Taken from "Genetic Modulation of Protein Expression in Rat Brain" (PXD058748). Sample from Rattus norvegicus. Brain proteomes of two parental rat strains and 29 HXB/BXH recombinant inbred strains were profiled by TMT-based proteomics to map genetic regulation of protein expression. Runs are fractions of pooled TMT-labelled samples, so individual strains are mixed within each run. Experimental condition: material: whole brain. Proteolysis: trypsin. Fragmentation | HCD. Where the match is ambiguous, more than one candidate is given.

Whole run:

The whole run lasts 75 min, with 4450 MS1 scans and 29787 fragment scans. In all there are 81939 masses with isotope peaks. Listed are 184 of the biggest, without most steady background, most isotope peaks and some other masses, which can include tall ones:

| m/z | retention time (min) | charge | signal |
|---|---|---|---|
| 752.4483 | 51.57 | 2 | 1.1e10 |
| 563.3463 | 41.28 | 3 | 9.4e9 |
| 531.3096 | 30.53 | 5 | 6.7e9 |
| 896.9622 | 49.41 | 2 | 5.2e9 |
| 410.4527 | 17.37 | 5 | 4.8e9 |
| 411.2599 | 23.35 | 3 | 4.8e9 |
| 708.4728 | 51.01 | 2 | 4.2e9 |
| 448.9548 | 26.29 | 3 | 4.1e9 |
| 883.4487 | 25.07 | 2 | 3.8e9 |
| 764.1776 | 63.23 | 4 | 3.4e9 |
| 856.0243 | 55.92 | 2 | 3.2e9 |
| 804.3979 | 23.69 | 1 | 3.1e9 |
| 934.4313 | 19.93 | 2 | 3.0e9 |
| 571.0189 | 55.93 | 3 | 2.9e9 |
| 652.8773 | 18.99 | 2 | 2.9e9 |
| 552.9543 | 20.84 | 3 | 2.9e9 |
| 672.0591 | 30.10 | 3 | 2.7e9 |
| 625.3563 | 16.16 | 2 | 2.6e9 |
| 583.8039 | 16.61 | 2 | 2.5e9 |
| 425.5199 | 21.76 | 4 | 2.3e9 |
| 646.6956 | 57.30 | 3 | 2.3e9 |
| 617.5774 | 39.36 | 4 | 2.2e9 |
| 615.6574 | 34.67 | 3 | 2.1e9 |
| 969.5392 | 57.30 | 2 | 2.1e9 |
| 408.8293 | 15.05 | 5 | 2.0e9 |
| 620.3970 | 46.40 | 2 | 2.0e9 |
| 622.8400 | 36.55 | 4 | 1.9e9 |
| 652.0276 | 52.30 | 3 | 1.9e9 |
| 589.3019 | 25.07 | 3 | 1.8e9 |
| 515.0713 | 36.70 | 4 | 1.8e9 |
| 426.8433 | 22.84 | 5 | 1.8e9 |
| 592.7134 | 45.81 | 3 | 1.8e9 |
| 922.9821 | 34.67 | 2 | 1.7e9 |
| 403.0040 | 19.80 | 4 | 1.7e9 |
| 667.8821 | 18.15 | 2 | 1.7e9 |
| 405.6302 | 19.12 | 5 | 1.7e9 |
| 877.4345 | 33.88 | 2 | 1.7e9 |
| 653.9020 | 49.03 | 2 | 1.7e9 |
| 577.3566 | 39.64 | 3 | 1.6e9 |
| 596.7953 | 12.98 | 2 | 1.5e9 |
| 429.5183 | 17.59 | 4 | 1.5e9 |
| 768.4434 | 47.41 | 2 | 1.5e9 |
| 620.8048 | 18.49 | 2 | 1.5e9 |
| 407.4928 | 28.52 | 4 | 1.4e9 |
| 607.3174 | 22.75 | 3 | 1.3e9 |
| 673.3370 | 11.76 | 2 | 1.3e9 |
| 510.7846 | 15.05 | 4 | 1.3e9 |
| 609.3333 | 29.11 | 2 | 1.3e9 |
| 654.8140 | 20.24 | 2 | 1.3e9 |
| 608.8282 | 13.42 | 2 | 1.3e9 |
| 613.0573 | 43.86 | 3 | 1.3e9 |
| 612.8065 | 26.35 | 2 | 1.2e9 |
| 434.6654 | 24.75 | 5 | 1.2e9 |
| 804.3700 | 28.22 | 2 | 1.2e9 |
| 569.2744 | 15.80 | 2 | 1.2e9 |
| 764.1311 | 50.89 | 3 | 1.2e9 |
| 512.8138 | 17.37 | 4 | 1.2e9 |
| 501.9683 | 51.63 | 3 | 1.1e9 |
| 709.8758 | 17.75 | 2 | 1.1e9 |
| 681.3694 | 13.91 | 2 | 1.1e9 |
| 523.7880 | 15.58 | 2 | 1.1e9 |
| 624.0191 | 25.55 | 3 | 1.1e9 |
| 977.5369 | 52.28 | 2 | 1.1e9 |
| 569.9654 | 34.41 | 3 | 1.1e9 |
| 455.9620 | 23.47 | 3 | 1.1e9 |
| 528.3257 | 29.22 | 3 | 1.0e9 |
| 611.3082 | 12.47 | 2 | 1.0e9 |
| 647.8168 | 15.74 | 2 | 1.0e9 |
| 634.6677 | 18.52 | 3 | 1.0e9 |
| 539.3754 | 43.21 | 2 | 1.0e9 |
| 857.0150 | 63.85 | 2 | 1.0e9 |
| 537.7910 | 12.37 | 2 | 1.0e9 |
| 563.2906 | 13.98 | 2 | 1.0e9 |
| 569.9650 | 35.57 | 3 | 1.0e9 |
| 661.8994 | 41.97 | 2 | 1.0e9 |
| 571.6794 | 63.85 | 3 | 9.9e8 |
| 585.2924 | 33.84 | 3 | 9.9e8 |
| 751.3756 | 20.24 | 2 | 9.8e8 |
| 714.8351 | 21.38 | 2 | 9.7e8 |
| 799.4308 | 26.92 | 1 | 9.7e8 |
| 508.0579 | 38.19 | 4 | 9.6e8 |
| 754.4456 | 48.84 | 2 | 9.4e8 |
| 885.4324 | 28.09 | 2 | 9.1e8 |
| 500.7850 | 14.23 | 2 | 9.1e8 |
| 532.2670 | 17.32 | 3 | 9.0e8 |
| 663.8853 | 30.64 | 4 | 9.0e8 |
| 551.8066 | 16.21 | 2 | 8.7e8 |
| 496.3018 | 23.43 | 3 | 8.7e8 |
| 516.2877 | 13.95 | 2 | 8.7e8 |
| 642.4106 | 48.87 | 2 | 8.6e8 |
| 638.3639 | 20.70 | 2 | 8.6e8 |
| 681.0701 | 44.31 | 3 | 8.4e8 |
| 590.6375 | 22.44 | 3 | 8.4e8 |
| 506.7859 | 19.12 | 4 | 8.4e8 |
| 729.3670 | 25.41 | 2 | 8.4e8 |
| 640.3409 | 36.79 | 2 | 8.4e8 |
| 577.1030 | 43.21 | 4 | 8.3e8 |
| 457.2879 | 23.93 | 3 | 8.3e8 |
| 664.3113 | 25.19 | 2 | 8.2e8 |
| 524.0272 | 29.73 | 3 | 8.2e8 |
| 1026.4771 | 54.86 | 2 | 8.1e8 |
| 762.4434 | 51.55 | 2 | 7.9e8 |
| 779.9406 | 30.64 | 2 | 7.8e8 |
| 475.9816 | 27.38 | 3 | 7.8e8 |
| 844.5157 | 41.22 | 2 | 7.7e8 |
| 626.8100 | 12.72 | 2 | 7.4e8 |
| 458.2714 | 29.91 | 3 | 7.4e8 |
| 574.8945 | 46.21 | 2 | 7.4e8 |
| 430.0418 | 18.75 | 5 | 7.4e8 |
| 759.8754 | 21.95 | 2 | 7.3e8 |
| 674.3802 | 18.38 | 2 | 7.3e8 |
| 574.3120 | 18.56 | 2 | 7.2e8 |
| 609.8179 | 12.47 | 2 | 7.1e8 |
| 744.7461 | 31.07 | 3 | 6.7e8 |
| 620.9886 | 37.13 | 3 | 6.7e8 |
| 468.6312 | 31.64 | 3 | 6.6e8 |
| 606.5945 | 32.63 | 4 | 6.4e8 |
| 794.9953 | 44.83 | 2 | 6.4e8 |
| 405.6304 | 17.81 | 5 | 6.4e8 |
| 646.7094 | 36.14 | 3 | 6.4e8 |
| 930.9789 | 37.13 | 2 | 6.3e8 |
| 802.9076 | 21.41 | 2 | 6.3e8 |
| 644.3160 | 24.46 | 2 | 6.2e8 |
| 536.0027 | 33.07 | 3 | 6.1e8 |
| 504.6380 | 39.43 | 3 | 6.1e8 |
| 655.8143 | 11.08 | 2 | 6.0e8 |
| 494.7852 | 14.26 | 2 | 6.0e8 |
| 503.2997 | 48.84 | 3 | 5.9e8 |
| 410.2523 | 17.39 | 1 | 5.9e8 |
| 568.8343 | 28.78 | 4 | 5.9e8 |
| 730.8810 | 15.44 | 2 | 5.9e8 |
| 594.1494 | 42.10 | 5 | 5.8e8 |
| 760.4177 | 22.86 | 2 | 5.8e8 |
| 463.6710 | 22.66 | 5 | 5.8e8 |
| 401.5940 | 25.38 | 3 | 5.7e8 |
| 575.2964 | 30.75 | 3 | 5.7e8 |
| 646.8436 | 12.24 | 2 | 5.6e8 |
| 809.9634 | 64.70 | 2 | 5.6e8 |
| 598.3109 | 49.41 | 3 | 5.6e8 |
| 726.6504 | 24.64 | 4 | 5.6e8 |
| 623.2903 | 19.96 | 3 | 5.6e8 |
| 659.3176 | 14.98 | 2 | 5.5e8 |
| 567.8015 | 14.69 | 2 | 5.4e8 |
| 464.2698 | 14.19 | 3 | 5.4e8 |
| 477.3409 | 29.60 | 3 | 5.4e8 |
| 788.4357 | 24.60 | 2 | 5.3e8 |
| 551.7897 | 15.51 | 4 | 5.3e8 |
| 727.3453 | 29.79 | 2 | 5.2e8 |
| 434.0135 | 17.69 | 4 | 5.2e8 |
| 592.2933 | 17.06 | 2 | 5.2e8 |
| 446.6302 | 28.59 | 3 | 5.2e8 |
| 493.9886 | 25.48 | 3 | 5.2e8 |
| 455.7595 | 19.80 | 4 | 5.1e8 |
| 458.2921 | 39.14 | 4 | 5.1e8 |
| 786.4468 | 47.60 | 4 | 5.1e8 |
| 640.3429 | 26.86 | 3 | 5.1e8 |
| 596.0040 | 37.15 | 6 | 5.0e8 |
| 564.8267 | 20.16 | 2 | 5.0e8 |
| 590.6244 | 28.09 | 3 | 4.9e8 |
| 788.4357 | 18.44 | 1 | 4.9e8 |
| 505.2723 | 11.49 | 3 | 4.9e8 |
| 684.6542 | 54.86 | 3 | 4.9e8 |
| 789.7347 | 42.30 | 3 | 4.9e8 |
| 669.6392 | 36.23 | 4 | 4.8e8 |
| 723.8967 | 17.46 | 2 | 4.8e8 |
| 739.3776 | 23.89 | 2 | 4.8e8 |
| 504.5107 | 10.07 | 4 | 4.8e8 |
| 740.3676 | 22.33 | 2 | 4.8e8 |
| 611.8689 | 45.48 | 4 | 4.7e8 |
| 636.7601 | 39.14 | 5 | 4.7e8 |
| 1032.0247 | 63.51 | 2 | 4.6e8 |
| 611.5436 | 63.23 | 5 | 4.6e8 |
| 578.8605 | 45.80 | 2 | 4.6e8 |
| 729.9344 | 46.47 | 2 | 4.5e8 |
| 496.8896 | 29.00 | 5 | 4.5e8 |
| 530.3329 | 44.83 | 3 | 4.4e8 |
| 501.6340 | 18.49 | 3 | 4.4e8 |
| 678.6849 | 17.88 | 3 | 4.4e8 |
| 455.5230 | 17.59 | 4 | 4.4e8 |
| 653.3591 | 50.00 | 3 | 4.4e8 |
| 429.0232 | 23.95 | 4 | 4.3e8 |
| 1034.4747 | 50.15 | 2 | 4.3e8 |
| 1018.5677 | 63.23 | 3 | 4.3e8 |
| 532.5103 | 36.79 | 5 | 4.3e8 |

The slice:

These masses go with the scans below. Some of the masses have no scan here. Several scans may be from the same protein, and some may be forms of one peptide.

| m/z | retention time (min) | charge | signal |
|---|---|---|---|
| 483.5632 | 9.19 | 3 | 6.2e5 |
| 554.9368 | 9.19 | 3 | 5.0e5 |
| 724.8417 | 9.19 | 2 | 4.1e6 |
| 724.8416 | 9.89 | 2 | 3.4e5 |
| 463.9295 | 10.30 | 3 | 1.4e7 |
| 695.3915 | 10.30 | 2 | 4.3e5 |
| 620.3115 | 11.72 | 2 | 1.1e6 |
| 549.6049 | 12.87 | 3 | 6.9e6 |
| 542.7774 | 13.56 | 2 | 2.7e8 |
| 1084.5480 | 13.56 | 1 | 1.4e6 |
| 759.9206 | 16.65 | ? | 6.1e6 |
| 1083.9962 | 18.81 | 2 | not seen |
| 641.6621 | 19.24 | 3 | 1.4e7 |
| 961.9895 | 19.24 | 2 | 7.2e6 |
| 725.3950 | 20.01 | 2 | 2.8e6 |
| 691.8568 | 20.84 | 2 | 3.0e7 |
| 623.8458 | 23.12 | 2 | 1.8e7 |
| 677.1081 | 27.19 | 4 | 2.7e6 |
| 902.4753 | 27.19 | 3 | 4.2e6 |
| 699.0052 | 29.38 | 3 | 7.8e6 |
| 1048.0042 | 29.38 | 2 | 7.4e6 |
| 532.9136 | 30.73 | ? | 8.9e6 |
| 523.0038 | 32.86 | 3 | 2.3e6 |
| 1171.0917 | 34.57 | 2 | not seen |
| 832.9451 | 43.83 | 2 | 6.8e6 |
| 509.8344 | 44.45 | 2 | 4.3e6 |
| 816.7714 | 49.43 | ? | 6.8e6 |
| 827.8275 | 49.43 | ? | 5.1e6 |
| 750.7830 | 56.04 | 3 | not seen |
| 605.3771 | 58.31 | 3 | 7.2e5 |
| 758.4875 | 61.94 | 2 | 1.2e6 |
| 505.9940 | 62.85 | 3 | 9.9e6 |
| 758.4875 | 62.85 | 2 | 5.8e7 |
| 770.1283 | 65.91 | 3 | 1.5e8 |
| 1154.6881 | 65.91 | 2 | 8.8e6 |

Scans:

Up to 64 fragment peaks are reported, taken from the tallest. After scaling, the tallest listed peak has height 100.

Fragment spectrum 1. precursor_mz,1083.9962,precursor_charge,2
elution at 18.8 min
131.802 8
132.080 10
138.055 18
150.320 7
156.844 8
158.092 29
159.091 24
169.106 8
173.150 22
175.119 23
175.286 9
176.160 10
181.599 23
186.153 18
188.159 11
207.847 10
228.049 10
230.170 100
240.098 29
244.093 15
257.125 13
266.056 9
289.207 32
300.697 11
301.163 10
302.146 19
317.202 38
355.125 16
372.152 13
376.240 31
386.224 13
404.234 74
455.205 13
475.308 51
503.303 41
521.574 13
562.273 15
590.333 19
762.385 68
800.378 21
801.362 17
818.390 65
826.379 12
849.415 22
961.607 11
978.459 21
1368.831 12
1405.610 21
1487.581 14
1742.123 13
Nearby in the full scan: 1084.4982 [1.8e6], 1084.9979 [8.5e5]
First choice: (tmt)-SSVSGDSEQQDQQGWGSR (confidence 99%)
Annotated peaks: 175.119 [y1], 562.273 [y5], 818.390 [y7], 1405.610 [y12], 317.202 [b1], 404.234 [b2], 503.303 [b3], 590.333 [b4], 762.385 [b6], 849.415 [b7], 978.459 [b8], 158.092 [y1-NH3], 301.163 [y3-H2O], 302.146 [y3-NH3], 800.378 [y7-H2O], 801.362 [y7-NH3], 386.224 [b2-H2O], 289.207 [a1], 376.240 [a2], 475.308 [a3], 244.093 [int. QD], 257.125 [int. QQ], 372.152 [int. QQD], 159.091 [immonium W], 230.170 [tag ion]

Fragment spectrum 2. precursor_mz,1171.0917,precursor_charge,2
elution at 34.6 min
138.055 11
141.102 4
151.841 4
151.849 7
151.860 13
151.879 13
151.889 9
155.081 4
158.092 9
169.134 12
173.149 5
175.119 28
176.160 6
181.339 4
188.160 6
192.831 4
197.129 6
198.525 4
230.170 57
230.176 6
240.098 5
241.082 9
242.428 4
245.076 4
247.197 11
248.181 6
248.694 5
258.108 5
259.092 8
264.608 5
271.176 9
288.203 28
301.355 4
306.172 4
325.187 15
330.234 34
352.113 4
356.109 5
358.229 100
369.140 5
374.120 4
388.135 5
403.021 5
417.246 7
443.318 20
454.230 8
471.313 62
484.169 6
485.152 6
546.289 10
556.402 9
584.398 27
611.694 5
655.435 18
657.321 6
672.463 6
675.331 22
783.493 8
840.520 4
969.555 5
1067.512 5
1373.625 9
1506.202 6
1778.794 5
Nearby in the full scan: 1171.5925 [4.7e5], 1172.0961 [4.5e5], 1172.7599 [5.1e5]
First choice: (tmt)-QLIAQGEPVQEEDEEELR (confidence 99%)
Annotated peaks: 175.119 [y1], 288.203 [y2], 417.246 [y3], 546.289 [y4], 675.331 [y5], 358.229 [b1], 471.313 [b2], 584.398 [b3], 655.435 [b4], 783.493 [b5], 840.520 [b6], 969.555 [b7], 158.092 [y1-NH3], 271.176 [y2-NH3], 657.321 [y5-H2O], 330.234 [a1], 443.318 [a2], 556.402 [a3], 169.134 [int. PV-CO], 197.129 [int. PV], 240.098 [int. QE-H2O], 241.082 [int. EE-H2O], 245.076 [int. ED], 258.108 [int. QE], 259.092 [int. EE], 325.187 [int. PVQ], 356.109 [int. EED-H2O], 374.120 [int. EED], 388.135 [int. EEE], 454.230 [int. EPVQ], 230.170 [tag ion]

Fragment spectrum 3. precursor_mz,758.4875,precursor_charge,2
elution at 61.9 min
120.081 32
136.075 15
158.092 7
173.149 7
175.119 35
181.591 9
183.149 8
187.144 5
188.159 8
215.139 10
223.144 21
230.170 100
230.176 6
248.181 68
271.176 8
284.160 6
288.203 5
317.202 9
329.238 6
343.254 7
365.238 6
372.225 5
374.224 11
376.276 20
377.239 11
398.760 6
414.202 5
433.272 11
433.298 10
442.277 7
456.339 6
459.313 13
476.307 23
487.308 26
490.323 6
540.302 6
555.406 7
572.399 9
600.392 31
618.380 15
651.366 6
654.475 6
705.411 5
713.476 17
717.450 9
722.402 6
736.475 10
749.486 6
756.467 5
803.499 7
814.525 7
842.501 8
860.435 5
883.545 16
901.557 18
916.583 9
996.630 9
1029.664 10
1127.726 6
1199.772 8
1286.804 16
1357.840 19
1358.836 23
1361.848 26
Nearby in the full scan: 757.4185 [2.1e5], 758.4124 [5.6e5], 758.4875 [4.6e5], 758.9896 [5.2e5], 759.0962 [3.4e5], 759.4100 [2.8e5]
First choice: (tmt)-SGLLLTSILTLR (confidence 99%)
Annotated peaks: 175.119 [y1], 288.203 [y2], 803.499 [y7], 916.583 [y8], 1029.664 [y9], 1199.772 [y11], 317.202 [b1], 374.224 [b2], 487.308 [b3], 600.392 [b4], 713.476 [b5], 814.525 [b6], 901.557 [b7], 1127.726 [b9], 158.092 [y1-NH3], 271.176 [y2-NH3], 372.225 [y3-NH3], 883.545 [b7-H2O], 996.630 [b8-H2O], 459.313 [a3], 572.399 [a4], 749.486 [precursor-H2O++], 230.170 [tag ion]

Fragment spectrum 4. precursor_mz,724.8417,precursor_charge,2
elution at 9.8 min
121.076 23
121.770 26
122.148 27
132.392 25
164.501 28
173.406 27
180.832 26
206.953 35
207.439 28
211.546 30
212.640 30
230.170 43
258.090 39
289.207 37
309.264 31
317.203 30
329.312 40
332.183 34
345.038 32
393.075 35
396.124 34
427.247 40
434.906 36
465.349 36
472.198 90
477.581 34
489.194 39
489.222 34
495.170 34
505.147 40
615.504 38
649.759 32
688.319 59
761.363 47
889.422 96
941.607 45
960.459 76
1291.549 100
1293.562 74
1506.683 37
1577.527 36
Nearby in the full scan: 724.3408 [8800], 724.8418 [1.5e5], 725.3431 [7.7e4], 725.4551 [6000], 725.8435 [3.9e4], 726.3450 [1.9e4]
First choice: (tmt)-SGGGSGEAGAPC(cam)GR (confidence 90%)
Annotated peaks: 489.222 [y4], 688.319 [y7], 317.203 [b1], 761.363 [b7], 889.422 [b9], 960.459 [b10], 472.198 [y4-NH3], 289.207 [a1], 230.170 [tag ion]

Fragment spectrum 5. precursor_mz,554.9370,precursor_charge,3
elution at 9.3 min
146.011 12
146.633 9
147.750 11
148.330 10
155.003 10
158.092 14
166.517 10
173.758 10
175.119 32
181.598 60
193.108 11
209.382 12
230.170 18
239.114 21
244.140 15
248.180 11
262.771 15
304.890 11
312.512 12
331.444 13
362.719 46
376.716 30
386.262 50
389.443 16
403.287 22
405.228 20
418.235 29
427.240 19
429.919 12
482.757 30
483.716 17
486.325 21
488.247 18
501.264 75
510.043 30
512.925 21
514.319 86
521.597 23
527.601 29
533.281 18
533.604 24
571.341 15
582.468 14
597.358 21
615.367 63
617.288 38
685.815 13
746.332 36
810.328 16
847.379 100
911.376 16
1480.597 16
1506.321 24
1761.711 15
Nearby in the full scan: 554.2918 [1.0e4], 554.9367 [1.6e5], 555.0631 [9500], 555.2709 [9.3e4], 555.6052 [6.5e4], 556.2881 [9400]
First choice: (tmt)-GVQTHTEEEM(ox)TR (confidence 99%)
Annotated peaks: 175.119 [y1], 810.328 [y6], 911.376 [y7], 386.262 [b2], 514.319 [b3], 615.367 [b4], 376.716 [b5++], 427.240 [b6++], 158.092 [y1-NH3], 488.247 [y4-CH4SO], 617.288 [y5-CH4SO], 746.332 [y6-CH4SO], 847.379 [y7-CH4SO], 597.358 [b4-H2O], 418.235 [b6-H2O++], 482.757 [b7-H2O++], 685.815 [b10-NH3++], 486.325 [a3], 533.604 [precursor-CH4SO+++], 230.170 [tag ion]

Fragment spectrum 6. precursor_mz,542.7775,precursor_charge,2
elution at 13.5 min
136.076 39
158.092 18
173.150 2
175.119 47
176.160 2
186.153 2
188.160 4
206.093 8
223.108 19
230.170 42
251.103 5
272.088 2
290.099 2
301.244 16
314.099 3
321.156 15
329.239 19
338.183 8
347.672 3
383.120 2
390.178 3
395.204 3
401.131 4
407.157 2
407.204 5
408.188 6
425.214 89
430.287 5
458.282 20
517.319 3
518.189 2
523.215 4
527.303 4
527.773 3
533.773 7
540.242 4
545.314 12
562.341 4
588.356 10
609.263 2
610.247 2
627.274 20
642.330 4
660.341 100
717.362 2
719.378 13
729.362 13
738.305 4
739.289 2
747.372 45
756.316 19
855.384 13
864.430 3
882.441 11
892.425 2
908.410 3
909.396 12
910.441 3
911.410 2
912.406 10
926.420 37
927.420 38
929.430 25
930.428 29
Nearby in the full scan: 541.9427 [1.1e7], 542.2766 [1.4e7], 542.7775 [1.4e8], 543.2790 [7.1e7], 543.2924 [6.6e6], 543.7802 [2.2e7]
First choice: (tmt)-VESDSYR (confidence 99%)
Annotated peaks: 175.119 [y1], 338.183 [y2], 425.214 [y3], 540.242 [y4], 627.274 [y5], 756.316 [y6], 329.239 [b1], 458.282 [b2], 545.314 [b3], 660.341 [b4], 747.372 [b5], 910.441 [b6], 158.092 [y1-NH3], 321.156 [y2-NH3], 407.204 [y3-H2O], 408.188 [y3-NH3], 523.215 [y4-NH3], 609.263 [y5-H2O], 610.247 [y5-NH3], 738.305 [y6-H2O], 739.289 [y6-NH3], 527.303 [b3-H2O], 642.330 [b4-H2O], 729.362 [b5-H2O], 892.425 [b6-H2O], 301.244 [a1], 430.287 [a2], 517.319 [a3], 719.378 [a5], 882.441 [a6], 533.773 [precursor-H2O++], 223.108 [int. SY-CO], 251.103 [int. SY], 272.088 [int. SDS-H2O], 290.099 [int. SDS], 136.076 [immonium Y], 230.170 [tag ion]

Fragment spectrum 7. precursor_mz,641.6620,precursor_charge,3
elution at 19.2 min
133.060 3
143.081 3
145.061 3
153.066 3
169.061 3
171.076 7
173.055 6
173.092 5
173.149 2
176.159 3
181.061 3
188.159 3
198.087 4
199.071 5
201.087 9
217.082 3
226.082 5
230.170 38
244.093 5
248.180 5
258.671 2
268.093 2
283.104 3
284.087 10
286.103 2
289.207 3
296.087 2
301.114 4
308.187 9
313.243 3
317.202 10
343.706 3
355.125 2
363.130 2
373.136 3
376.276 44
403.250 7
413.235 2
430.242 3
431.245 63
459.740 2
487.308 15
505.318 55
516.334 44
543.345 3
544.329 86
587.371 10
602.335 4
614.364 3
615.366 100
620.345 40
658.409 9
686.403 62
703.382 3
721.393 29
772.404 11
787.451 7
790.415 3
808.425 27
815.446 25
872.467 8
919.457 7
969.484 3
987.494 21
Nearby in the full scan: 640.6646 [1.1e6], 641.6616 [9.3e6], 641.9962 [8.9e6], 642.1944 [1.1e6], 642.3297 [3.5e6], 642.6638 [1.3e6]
First choice: (tmt)-SNIAAEGDQSTDEK(tmt) (confidence 99%)
Annotated peaks: 376.276 [y1], 505.318 [y2], 620.345 [y3], 721.393 [y4], 808.425 [y5], 317.202 [b1], 431.245 [b2], 544.329 [b3], 615.366 [b4], 686.403 [b5], 815.446 [b6], 872.467 [b7], 987.494 [b8], 487.308 [y2-H2O], 602.335 [y3-H2O], 703.382 [y4-H2O], 790.415 [y5-H2O], 919.457 [y6-NH3], 459.740 [y6-H2O++], 413.235 [b2-H2O], 969.484 [b8-H2O], 289.207 [a1], 403.250 [a2], 516.334 [a3], 587.371 [a4], 658.409 [a5], 787.451 [a6], 143.081 [int. AA], 145.061 [int. GD-CO], 173.055 [int. GD], 173.092 [int. AE-CO], 199.071 [int. TD-H2O], 201.087 [int. AE], 217.082 [int. TD], 244.093 [int. DQ], 301.114 [int. GDQ], 373.136 [int. AEGD], 230.170 [tag ion]

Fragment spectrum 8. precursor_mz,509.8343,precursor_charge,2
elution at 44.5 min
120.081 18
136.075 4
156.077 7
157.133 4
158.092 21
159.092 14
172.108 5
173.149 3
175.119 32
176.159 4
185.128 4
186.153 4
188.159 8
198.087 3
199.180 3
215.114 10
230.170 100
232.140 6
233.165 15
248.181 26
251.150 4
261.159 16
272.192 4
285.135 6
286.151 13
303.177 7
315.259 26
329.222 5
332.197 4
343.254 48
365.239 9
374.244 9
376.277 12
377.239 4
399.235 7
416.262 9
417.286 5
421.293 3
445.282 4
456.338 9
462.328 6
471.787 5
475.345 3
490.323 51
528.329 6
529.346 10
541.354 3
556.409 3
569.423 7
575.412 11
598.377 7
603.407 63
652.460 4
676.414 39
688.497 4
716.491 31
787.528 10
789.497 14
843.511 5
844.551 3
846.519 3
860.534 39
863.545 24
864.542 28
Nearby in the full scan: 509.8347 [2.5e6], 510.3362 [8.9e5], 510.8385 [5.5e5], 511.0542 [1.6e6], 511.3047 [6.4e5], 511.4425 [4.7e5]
First choice: (tmt)-IFLLAGR (confidence 99%)
Annotated peaks: 175.119 [y1], 232.140 [y2], 303.177 [y3], 416.262 [y4], 529.346 [y5], 676.414 [y6], 343.254 [b1], 490.323 [b2], 603.407 [b3], 716.491 [b4], 787.528 [b5], 844.551 [b6], 158.092 [y1-NH3], 215.114 [y2-NH3], 286.151 [y3-NH3], 399.235 [y4-NH3], 315.259 [a1], 462.328 [a2], 575.412 [a3], 688.497 [a4], 157.133 [int. LA-CO], 185.128 [int. LA], 233.165 [int. FL-CO], 261.159 [int. FL], 374.244 [int. FLL], 445.282 [int. FLLA], 120.081 [immonium F], 230.170 [tag ion]

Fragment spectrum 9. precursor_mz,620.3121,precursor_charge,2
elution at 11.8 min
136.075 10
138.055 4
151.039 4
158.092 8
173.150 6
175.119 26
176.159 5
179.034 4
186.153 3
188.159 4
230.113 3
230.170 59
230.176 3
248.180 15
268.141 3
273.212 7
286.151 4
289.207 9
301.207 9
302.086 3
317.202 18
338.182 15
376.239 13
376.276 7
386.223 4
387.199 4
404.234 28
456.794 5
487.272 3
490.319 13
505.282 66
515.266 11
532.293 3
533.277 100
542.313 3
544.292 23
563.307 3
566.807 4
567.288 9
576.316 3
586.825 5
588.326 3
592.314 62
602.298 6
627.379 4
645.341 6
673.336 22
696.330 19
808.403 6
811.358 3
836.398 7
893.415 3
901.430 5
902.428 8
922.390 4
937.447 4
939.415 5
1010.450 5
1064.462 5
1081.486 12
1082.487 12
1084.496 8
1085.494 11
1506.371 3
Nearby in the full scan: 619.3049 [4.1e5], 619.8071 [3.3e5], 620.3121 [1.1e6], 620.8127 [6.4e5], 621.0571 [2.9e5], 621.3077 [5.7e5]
First choice: (tmt)-AQDEYTQR (confidence 99%)
Annotated peaks: 175.119 [y1], 567.288 [y4], 696.330 [y5], 811.358 [y6], 939.415 [y7], 301.207 [b1], 544.292 [b3], 673.336 [b4], 836.398 [b5], 937.447 [b6], 158.092 [y1-NH3], 286.151 [y2-NH3], 387.199 [y3-NH3], 922.390 [y7-NH3], 273.212 [a1], 645.341 [a4], 808.403 [a5], 136.075 [immonium Y], 230.170 [tag ion]

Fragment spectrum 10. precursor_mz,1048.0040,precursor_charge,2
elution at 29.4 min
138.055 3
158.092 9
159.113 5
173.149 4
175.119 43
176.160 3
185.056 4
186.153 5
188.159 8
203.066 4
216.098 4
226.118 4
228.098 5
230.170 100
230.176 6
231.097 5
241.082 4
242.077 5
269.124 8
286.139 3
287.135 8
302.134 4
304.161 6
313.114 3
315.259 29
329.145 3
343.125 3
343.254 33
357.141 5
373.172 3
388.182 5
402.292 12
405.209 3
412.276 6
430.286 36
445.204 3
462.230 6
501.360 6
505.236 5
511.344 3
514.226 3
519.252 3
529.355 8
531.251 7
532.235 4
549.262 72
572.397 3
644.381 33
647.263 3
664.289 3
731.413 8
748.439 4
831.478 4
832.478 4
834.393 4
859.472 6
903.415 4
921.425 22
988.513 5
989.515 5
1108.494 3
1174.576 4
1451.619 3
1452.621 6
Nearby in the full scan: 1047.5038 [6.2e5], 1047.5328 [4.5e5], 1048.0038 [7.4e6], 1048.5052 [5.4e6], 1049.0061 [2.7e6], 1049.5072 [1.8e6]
First choice: (tmt)-LSVDSQEADSGLDSGTER (confidence 99%)
Annotated peaks: 175.119 [y1], 304.161 [y2], 405.209 [y3], 462.230 [y4], 549.262 [y5], 664.289 [y6], 834.393 [y8], 921.425 [y9], 1451.619 [y14], 343.254 [b1], 430.286 [b2], 529.355 [b3], 644.381 [b4], 731.413 [b5], 859.472 [b6], 988.513 [b7], 1174.576 [b9], 158.092 [y1-NH3], 287.135 [y2-NH3], 388.182 [y3-NH3], 445.204 [y4-NH3], 531.251 [y5-H2O], 532.235 [y5-NH3], 647.263 [y6-NH3], 903.415 [y9-H2O], 412.276 [b2-H2O], 511.344 [b3-H2O], 315.259 [a1], 402.292 [a2], 501.360 [a3], 831.478 [a6], 185.056 [int. DS-H2O], 203.066 [int. DS], 216.098 [int. SQ], 231.097 [int. TE], 286.139 [int. GLD], 302.134 [int. SVD], 329.145 [int. QEA], 373.172 [int. DSGL], 230.170 [tag ion], 832.478 [a6 isotope], 989.515 [b7 isotope]

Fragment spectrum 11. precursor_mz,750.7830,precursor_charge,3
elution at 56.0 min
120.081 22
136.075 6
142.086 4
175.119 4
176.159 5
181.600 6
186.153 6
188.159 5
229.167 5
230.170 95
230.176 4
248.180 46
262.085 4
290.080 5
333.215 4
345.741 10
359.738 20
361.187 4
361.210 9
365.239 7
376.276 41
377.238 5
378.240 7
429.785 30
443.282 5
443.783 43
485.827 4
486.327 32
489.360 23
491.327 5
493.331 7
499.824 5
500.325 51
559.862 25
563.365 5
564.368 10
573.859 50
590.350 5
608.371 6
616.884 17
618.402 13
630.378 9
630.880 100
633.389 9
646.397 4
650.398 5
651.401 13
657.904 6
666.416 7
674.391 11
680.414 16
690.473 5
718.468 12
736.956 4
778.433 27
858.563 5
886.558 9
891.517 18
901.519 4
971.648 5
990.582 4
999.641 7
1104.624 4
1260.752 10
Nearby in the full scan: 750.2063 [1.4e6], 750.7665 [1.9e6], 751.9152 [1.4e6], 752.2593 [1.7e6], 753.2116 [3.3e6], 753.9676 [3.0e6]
First choice: (tmt)-MK(tmt)PALFNVLC(cam)EIK(tmt) (confidence 99%)
Annotated peaks: 376.276 [y1], 489.360 [y2], 618.402 [y3], 778.433 [y4], 891.517 [y5], 990.582 [y6], 1104.624 [y7], 361.210 [b1], 718.468 [b2], 359.738 [b2++], 886.558 [b4], 443.783 [b4++], 999.641 [b5], 500.325 [b5++], 573.859 [b6++], 1260.752 [b7], 630.880 [b7++], 680.414 [b8++], 736.956 [b9++], 333.215 [a1], 690.473 [a2], 858.563 [a4], 971.648 [a5], 262.085 [int. C(cam)E-CO], 290.080 [int. C(cam)E], 361.187 [int. FNV], 120.081 [immonium F], 230.170 [tag ion]

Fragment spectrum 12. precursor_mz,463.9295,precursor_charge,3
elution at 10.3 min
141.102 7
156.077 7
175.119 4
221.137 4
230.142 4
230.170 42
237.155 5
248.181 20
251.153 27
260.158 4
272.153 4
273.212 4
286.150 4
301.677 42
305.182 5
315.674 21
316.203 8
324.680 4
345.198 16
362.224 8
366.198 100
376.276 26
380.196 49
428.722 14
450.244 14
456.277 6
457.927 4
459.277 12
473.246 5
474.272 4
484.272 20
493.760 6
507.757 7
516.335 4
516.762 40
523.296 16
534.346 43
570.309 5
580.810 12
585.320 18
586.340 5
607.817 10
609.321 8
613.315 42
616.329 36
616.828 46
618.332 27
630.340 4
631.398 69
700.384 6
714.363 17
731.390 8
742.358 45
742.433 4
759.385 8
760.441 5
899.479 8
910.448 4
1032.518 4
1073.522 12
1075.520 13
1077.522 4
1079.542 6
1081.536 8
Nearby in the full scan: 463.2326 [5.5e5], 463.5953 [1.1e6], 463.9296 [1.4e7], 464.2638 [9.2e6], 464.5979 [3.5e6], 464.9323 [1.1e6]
First choice: (tmt)-DREEPASK(tmt) (confidence 99%)
Annotated peaks: 376.276 [y1], 534.346 [y3], 631.398 [y4], 316.203 [y4++], 760.441 [y5], 523.296 [y7++], 345.198 [b1], 251.153 [b2++], 630.340 [b3], 315.674 [b3++], 759.385 [b4], 380.196 [b4++], 428.722 [b5++], 507.757 [b7++], 516.335 [y3-H2O], 742.433 [y5-H2O], 484.272 [b2-NH3], 613.315 [b3-NH3], 742.358 [b4-NH3], 910.448 [b6-NH3], 731.390 [a4], 457.927 [precursor-H2O+++], 286.150 [int. RE], 230.170 [tag ion]

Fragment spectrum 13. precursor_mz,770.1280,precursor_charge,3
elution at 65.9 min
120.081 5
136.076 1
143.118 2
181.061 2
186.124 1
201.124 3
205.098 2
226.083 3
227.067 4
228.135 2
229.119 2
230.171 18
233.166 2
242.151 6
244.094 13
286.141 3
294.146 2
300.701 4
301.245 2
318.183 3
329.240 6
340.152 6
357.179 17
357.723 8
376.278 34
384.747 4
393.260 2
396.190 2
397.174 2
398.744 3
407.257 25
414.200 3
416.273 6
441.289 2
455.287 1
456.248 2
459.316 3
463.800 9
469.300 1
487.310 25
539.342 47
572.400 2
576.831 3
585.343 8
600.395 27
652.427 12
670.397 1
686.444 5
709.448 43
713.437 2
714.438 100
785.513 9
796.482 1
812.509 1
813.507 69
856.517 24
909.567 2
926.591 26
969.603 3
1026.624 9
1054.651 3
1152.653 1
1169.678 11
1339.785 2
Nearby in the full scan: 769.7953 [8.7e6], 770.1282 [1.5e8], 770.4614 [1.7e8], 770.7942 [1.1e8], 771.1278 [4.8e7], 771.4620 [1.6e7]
First choice: (tmt)-VSALNVLQDLGLFGLYK(tmt) (confidence 99%)
Annotated peaks: 376.278 [y1], 539.342 [y2], 652.427 [y3], 709.448 [y4], 856.517 [y5], 969.603 [y6], 1026.624 [y7], 329.240 [b1], 416.273 [b2], 487.310 [b3], 600.395 [b4], 714.438 [b5], 813.507 [b6], 926.591 [b7], 1054.651 [b8], 1169.678 [b9], 1339.785 [b11], 469.300 [b3-H2O], 796.482 [b6-NH3], 909.567 [b7-NH3], 1152.653 [b9-NH3], 301.245 [a1], 459.316 [a3], 572.400 [a4], 686.444 [a5], 785.513 [a6], 201.124 [int. DL-CO], 205.098 [int. FG], 228.135 [int. LN], 229.119 [int. DL], 242.151 [int. LQ], 244.094 [int. QD], 286.141 [int. DLG], 318.183 [int. GLF], 357.179 [int. LQD], 414.200 [int. QDLG], 456.248 [int. VLQD], 120.081 [immonium F], 136.076 [immonium Y], 230.171 [tag ion]

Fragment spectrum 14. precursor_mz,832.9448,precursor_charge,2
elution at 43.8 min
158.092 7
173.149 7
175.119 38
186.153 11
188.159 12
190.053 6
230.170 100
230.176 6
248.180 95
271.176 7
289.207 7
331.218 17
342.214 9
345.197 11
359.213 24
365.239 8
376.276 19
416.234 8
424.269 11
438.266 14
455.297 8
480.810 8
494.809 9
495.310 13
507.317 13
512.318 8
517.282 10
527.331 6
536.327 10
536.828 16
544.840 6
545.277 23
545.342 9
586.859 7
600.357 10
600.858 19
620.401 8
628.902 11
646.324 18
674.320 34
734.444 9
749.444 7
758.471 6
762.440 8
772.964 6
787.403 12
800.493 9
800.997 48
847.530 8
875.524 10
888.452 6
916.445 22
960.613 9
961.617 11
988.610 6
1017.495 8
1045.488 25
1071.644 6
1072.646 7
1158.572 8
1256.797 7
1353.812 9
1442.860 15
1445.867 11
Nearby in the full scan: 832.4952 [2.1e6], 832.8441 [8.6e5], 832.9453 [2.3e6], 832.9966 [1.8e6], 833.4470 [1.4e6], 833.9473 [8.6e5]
First choice: (tmt)-EGEELEELMK(tmt) (confidence 99%)
Annotated peaks: 376.276 [y1], 507.317 [y2], 620.401 [y3], 749.444 [y4], 359.213 [b1], 416.234 [b2], 545.277 [b3], 674.320 [b4], 787.403 [b5], 916.445 [b6], 1045.488 [b7], 1158.572 [b8], 331.218 [a1], 517.282 [a3], 646.324 [a4], 888.452 [a6], 1017.495 [a7], 230.170 [tag ion]

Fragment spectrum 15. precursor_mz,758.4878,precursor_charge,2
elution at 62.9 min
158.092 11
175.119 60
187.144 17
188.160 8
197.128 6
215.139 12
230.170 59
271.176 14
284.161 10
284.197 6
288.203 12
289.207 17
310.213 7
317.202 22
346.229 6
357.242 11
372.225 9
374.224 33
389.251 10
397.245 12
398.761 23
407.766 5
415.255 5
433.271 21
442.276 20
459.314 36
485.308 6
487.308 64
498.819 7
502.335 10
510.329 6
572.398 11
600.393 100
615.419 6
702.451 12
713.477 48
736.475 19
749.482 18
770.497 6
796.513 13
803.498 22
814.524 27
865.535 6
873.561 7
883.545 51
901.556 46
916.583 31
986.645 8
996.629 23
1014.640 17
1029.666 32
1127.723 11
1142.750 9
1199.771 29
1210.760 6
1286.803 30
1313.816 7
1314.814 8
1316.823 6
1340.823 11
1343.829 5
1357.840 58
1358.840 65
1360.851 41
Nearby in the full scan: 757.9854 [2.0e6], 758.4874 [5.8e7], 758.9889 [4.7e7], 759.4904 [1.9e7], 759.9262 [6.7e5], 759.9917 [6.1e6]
The same precursor as scan 3. Shared peaks include scan 3's b7, b9, y1, y2, y7, y8, y9 and y11.
First choice: (tmt)-SGLLLTSILTLR (confidence 99%)
Annotated peaks: 175.119 [y1], 288.203 [y2], 389.251 [y3], 502.335 [y4], 615.419 [y5], 702.451 [y6], 803.498 [y7], 916.583 [y8], 1029.666 [y9], 1142.750 [y10], 1199.771 [y11], 317.202 [b1], 374.224 [b2], 487.308 [b3], 600.393 [b4], 713.477 [b5], 814.524 [b6], 901.556 [b7], 1014.640 [b8], 1127.723 [b9], 158.092 [y1-NH3], 271.176 [y2-NH3], 372.225 [y3-NH3], 485.308 [y4-NH3], 796.513 [b6-H2O], 883.545 [b7-H2O], 996.629 [b8-H2O], 1210.760 [b10-H2O], 289.207 [a1], 346.229 [a2], 459.314 [a3], 572.398 [a4], 873.561 [a7], 986.645 [a8], 749.482 [precursor-H2O++], 187.144 [int. LT-CO], 197.128 [int. LT-H2O], 215.139 [int. LT], 284.197 [int. GLL], 415.255 [int. LLTS], 230.170 [tag ion]

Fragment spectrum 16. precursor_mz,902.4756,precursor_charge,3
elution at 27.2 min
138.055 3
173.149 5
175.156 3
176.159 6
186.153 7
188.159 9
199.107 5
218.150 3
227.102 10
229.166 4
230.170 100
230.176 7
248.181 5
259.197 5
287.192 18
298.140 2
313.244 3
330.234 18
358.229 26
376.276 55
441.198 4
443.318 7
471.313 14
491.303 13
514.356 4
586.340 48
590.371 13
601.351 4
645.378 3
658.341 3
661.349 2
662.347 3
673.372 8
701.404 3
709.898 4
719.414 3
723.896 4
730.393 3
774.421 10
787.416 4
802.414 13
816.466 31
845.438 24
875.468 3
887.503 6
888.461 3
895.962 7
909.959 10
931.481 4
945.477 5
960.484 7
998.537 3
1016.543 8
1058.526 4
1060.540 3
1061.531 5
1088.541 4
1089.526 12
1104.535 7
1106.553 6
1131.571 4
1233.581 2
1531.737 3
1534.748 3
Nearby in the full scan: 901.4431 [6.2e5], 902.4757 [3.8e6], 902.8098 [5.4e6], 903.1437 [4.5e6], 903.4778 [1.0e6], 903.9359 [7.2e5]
First choice: (tmt)-GALDSETGEK(tmt)QDEAPEVDK(tmt) (confidence 99%)
Annotated peaks: 376.276 [y1], 491.303 [y2], 590.371 [y3], 719.414 [y4], 816.466 [y5], 887.503 [y6], 1016.543 [y7], 1131.571 [y8], 1060.540 [y15++], 287.192 [b1], 358.229 [b2], 471.313 [b3], 586.340 [b4], 673.372 [b5], 802.414 [b6], 960.484 [b8], 1089.526 [b9], 723.896 [b10++], 845.438 [b12++], 909.959 [b13++], 945.477 [b14++], 1058.526 [b16++], 701.404 [y4-H2O], 998.537 [y7-H2O], 259.197 [a1], 330.234 [a2], 443.318 [a3], 645.378 [a5], 774.421 [a6], 1061.531 [a9], 199.107 [int. PE-CO], 227.102 [int. PE], 298.140 [int. EAP], 441.198 [int. PEVD], 601.351 [int. K(tmt)QD], 730.393 [int. EK(tmt)QD], 230.170 [tag ion]

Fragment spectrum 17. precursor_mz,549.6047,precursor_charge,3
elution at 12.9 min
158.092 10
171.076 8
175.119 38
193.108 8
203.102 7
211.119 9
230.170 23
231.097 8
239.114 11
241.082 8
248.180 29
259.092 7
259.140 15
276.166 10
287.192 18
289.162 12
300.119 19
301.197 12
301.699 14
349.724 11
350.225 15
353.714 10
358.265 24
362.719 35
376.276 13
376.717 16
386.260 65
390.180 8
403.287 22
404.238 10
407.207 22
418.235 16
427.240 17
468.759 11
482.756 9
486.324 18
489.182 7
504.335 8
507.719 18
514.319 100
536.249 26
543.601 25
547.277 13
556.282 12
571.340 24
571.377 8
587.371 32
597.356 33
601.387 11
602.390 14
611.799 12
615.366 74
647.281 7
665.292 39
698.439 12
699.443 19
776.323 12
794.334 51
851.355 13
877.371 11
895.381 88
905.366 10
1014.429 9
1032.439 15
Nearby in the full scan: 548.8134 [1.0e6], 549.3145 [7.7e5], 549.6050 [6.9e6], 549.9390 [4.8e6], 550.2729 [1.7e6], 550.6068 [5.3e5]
Against scan 5, this peptide measures about 16.00 Da lighter. The peaks in common include scan 5's b2, b3, b4, b5++, b6++ and y1. Moved by the same mass: that scan's y6 to 794.334, y7 to 895.381.
First choice: (tmt)-GVQTHTEEEMTR (confidence 99%)
Annotated peaks: 175.119 [y1], 276.166 [y2], 407.207 [y3], 536.249 [y4], 665.292 [y5], 794.334 [y6], 895.381 [y7], 1032.439 [y8], 287.192 [b1], 386.260 [b2], 514.319 [b3], 615.366 [b4], 376.717 [b5++], 427.240 [b6++], 556.282 [b8++], 158.092 [y1-NH3], 259.140 [y2-NH3], 390.180 [y3-NH3], 647.281 [y5-H2O], 776.323 [y6-H2O], 877.371 [y7-H2O], 1014.429 [y8-H2O], 507.719 [y8-H2O++], 597.356 [b4-H2O], 418.235 [b6-H2O++], 482.756 [b7-H2O++], 547.277 [b8-H2O++], 611.799 [b9-H2O++], 358.265 [a2], 486.324 [a3], 587.371 [a4], 543.601 [precursor-H2O+++], 203.102 [int. TE-CO], 211.119 [int. TH-CO], 231.097 [int. TE], 239.114 [int. TH], 241.082 [int. EE-H2O], 259.092 [int. EE], 489.182 [int. TEEE], 230.170 [tag ion]

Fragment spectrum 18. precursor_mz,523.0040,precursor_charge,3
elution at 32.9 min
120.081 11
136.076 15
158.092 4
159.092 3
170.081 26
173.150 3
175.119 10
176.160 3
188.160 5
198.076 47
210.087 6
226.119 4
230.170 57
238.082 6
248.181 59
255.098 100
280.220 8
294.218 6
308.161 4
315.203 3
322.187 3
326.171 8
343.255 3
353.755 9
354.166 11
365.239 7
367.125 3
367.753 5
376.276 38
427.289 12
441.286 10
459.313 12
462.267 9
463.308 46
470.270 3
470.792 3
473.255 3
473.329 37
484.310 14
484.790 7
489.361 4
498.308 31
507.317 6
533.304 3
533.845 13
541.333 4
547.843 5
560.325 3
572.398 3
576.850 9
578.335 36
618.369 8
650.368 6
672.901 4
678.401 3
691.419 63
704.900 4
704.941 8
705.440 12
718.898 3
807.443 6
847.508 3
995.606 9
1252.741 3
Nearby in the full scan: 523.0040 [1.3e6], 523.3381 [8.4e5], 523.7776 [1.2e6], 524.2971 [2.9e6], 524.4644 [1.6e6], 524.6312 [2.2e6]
First choice: (tmt)-K(tmt)FFNVPK(tmt) (confidence 99%)
Annotated peaks: 376.276 [y1], 473.329 [y2], 572.398 [y3], 294.218 [b1++], 367.753 [b2++], 441.286 [b3++], 995.606 [b4], 498.308 [b4++], 547.843 [b5++], 120.081 [immonium F], 230.170 [tag ion]

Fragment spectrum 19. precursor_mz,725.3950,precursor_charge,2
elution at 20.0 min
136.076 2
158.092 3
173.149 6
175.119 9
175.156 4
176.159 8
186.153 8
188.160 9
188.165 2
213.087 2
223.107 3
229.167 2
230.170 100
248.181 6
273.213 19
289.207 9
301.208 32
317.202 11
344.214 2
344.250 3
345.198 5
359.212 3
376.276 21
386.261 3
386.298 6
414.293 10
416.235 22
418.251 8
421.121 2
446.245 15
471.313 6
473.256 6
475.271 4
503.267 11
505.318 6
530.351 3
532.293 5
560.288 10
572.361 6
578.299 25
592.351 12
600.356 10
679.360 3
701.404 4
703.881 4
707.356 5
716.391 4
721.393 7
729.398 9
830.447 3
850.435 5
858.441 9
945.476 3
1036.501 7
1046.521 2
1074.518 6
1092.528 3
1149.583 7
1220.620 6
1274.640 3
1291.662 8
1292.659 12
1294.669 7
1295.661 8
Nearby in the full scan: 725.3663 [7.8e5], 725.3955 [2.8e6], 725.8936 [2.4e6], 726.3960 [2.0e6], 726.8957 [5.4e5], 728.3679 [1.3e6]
First choice: (tmt)-ALGEEESEK(tmt) (confidence 99%)
Annotated peaks: 376.276 [y1], 505.318 [y2], 592.351 [y3], 721.393 [y4], 850.435 [y5], 1036.501 [y7], 1149.583 [y8], 301.208 [b1], 414.293 [b2], 471.313 [b3], 600.356 [b4], 729.398 [b5], 858.441 [b6], 945.476 [b7], 1074.518 [b8], 273.213 [a1], 386.298 [a2], 572.361 [a4], 701.404 [a5], 830.447 [a6], 1046.521 [a8], 716.391 [precursor-H2O++], 230.170 [tag ion]

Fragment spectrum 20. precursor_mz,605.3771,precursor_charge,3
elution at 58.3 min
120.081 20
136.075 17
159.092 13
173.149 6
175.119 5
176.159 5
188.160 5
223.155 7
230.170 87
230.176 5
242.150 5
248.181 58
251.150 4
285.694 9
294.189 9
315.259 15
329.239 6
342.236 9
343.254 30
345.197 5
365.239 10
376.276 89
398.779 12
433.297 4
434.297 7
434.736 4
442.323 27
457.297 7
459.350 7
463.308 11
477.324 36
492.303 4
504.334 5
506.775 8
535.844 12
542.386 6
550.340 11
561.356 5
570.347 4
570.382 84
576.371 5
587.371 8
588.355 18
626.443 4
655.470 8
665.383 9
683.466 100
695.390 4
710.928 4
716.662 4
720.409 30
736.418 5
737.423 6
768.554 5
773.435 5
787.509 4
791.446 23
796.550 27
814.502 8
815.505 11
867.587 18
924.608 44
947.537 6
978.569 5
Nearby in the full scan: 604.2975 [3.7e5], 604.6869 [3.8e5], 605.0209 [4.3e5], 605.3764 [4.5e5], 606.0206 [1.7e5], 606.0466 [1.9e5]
First choice: (tmt)-IVQLLAGVADQTK(tmt) (confidence 99%)
Annotated peaks: 376.276 [y1], 477.324 [y2], 720.409 [y4], 791.446 [y5], 947.537 [y7], 343.254 [b1], 442.323 [b2], 570.382 [b3], 683.466 [b4], 796.550 [b5], 867.587 [b6], 924.608 [b7], 587.371 [y3-H2O], 588.355 [y3-NH3], 294.189 [y3-H2O++], 773.435 [y5-H2O], 315.259 [a1], 542.386 [a3], 655.470 [a4], 768.554 [a5], 242.150 [int. QL], 230.170 [tag ion]

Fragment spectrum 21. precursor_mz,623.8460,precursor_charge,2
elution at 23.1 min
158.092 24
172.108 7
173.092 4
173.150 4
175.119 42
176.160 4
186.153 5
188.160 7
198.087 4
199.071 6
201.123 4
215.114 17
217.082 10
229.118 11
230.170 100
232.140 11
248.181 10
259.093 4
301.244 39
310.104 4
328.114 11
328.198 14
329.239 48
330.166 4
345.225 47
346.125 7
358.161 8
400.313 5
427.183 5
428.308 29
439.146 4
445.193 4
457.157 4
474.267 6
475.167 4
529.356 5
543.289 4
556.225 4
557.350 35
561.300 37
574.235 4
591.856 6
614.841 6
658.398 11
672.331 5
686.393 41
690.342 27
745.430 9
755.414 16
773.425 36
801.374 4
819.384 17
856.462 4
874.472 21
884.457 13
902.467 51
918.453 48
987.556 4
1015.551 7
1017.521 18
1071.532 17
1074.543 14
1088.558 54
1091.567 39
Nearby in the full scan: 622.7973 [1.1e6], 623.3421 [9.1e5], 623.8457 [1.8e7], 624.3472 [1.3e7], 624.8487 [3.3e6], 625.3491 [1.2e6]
First choice: (tmt)-VVEESELGR (confidence 99%)
Annotated peaks: 175.119 [y1], 232.140 [y2], 345.225 [y3], 474.267 [y4], 561.300 [y5], 690.342 [y6], 819.384 [y7], 918.453 [y8], 329.239 [b1], 428.308 [b2], 557.350 [b3], 686.393 [b4], 773.425 [b5], 902.467 [b6], 1015.551 [b7], 158.092 [y1-NH3], 215.114 [y2-NH3], 328.198 [y3-NH3], 543.289 [y5-H2O], 672.331 [y6-H2O], 801.374 [y7-H2O], 755.414 [b5-H2O], 884.457 [b6-H2O], 301.244 [a1], 400.313 [a2], 529.356 [a3], 658.398 [a4], 745.430 [a5], 874.472 [a6], 987.556 [a7], 614.841 [precursor-H2O++], 199.071 [int. ES-H2O], 201.123 [int. VE-CO], 217.082 [int. ES], 229.118 [int. VE], 259.093 [int. EE], 328.114 [int. EES-H2O], 330.166 [int. SEL], 346.125 [int. EES], 358.161 [int. VEE], 445.193 [int. VEES], 475.167 [int. EESE], 230.170 [tag ion]

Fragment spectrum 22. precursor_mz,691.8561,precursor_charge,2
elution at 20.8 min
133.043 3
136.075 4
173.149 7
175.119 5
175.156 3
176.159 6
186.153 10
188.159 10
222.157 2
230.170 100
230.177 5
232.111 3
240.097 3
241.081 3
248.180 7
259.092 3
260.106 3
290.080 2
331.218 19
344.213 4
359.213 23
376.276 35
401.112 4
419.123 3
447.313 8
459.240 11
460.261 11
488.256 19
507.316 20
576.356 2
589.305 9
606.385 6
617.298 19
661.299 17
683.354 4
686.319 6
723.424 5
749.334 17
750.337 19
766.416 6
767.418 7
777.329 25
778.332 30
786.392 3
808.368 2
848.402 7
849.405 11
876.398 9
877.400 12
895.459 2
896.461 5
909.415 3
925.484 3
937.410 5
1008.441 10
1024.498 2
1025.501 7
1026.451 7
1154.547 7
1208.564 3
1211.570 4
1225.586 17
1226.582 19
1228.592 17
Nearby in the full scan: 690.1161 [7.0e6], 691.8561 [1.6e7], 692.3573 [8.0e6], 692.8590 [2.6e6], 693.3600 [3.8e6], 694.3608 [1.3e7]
First choice: (tmt)-EEEC(cam)VMK(tmt) (confidence 99%)
Annotated peaks: 376.276 [y1], 507.316 [y2], 606.385 [y3], 766.416 [y4], 895.459 [y5], 1024.498 [y6], 359.213 [b1], 488.256 [b2], 617.298 [b3], 777.329 [b4], 876.398 [b5], 331.218 [a1], 460.261 [a2], 589.305 [a3], 749.334 [a4], 848.402 [a5], 401.112 [int. EEC(cam)-H2O], 419.123 [int. EEC(cam)], 133.043 [immonium C(cam)], 230.170 [tag ion]

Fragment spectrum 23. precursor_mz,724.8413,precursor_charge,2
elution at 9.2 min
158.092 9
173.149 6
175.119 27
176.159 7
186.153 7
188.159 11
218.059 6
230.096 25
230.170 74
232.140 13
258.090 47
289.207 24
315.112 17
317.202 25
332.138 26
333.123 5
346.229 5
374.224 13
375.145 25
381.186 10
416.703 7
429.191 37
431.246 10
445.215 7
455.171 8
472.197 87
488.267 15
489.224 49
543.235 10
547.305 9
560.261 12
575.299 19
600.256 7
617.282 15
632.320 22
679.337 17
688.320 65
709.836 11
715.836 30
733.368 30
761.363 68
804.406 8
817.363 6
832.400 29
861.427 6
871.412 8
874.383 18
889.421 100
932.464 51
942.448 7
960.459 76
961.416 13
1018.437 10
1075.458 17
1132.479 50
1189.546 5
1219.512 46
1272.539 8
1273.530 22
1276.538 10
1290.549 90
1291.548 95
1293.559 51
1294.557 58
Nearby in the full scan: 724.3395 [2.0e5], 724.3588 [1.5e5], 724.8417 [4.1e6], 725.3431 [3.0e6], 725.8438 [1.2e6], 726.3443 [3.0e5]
Same precursor as scan 4. Recurring here: that scan's b1, b7, b9, b10, y4 and y7.
First choice: (tmt)-SGGGSGEAGAPC(cam)GR (confidence 99%)
Annotated peaks: 175.119 [y1], 232.140 [y2], 489.224 [y4], 560.261 [y5], 617.282 [y6], 688.320 [y7], 817.363 [y8], 874.383 [y9], 961.416 [y10], 1018.437 [y11], 1075.458 [y12], 1132.479 [y13], 317.202 [b1], 374.224 [b2], 431.246 [b3], 488.267 [b4], 575.299 [b5], 632.320 [b6], 761.363 [b7], 832.400 [b8], 889.421 [b9], 960.459 [b10], 158.092 [y1-NH3], 375.145 [y3-NH3], 472.197 [y4-NH3], 543.235 [y5-NH3], 600.256 [y6-NH3], 871.412 [b9-H2O], 942.448 [b10-H2O], 289.207 [a1], 346.229 [a2], 547.305 [a5], 733.368 [a7], 804.406 [a8], 861.427 [a9], 932.464 [a10], 715.836 [precursor-H2O++], 218.059 [int. C(cam)G], 230.096 [int. PC(cam)-CO], 258.090 [int. PC(cam)], 315.112 [int. PC(cam)G], 230.170 [tag ion]

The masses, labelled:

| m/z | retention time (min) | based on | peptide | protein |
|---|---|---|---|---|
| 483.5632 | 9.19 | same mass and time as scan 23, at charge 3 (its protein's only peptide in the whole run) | (tmt)-SGGGSGEAGAPC(cam)GR | Syt3 (rests on one peptide) |
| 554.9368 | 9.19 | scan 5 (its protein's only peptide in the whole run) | (tmt)-GVQTHTEEEM(ox)TR | Fstl1 (rests on one peptide) |
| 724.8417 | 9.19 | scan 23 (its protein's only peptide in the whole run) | (tmt)-SGGGSGEAGAPC(cam)GR | Syt3 (rests on one peptide) |
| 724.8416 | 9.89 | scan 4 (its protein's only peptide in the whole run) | (tmt)-SGGGSGEAGAPC(cam)GR | Syt3 (rests on one peptide) |
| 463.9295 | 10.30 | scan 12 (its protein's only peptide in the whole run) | (tmt)-DREEPASK(tmt) | Ssb (rests on one peptide) |
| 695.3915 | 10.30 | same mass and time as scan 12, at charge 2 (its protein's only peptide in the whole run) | (tmt)-DREEPASK(tmt) | Ssb (rests on one peptide) |
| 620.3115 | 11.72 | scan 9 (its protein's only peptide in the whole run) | (tmt)-AQDEYTQR | Sv2c (rests on one peptide) |
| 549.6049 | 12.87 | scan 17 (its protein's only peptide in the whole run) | (tmt)-GVQTHTEEEMTR | Fstl1 (rests on one peptide) |
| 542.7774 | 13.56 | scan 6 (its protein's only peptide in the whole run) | (tmt)-VESDSYR | Enoph1 (rests on one peptide) |
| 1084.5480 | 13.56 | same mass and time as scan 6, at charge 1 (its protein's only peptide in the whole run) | (tmt)-VESDSYR | Enoph1 (rests on one peptide) |
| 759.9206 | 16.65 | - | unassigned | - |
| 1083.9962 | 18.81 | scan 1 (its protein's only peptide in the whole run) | (tmt)-SSVSGDSEQQDQQGWGSR | Gtpbp6 (rests on one peptide) |
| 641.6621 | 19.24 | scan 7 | (tmt)-SNIAAEGDQSTDEK(tmt) | Ncoa7 |
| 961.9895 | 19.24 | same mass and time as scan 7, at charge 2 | (tmt)-SNIAAEGDQSTDEK(tmt) | Ncoa7 |
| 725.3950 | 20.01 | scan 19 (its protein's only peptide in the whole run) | (tmt)-ALGEEESEK(tmt) | Zhx2 (rests on one peptide) |
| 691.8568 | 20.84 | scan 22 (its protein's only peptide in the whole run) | (tmt)-EEEC(cam)VMK(tmt) | Ptk2b (rests on one peptide) |
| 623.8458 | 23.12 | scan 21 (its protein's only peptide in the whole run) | (tmt)-VVEESELGR | C9 (rests on one peptide) |
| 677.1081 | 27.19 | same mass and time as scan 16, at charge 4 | (tmt)-GALDSETGEK(tmt)QDEAPEVDK(tmt) | Ncoa7 |
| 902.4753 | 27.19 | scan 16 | (tmt)-GALDSETGEK(tmt)QDEAPEVDK(tmt) | Ncoa7 |
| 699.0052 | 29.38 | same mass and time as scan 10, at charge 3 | (tmt)-LSVDSQEADSGLDSGTER | Arhgef11 |
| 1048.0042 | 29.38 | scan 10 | (tmt)-LSVDSQEADSGLDSGTER | Arhgef11 |
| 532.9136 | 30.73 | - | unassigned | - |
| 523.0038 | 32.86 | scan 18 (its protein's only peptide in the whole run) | (tmt)-K(tmt)FFNVPK(tmt) | Ireb2 (rests on one peptide) |
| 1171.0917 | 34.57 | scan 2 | (tmt)-QLIAQGEPVQEEDEEELR | Arhgef11 |
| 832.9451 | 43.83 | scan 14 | (tmt)-EGEELEELMK(tmt) | Pls1 |
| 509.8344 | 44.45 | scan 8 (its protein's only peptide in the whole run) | (tmt)-IFLLAGR | Tulp3 (rests on one peptide) |
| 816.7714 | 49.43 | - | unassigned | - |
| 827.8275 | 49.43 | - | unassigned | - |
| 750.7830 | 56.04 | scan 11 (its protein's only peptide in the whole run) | (tmt)-MK(tmt)PALFNVLC(cam)EIK(tmt) | Pbx1 (rests on one peptide) |
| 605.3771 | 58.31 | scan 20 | (tmt)-IVQLLAGVADQTK(tmt) | Slc25a12 |
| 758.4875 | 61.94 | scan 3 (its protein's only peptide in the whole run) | (tmt)-SGLLLTSILTLR | Mag (rests on one peptide) |
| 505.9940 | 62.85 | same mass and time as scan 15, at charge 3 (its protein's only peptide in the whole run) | (tmt)-SGLLLTSILTLR | Mag (rests on one peptide) |
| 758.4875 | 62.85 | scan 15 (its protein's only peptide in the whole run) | (tmt)-SGLLLTSILTLR | Mag (rests on one peptide) |
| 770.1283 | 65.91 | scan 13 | (tmt)-VSALNVLQDLGLFGLYK(tmt) | Slc25a12 |
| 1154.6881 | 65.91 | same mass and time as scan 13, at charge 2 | (tmt)-VSALNVLQDLGLFGLYK(tmt) | Slc25a12 |

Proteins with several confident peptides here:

- Scans 2 and 10: 2 peptides of Rho guanine nucleotide exchange factor 11 (Arhgef11, Q9ES67). These scans cover residues 229-246 and 1151-1168 of its 1527 residues.
- Scans 7 and 16: 2 peptides of Nuclear receptor coactivator 7 (Ncoa7, F1LWN1). These scans cover residues 56-69 and 480-498 of its 968 residues.
- Scans 13 and 20: 2 peptides of Electrogenic aspartate/glutamate antiporter SLC25A12, mitochondrial (Slc25a12, F1LX07). These scans cover residues 56-68 and 465-481 of its 676 residues.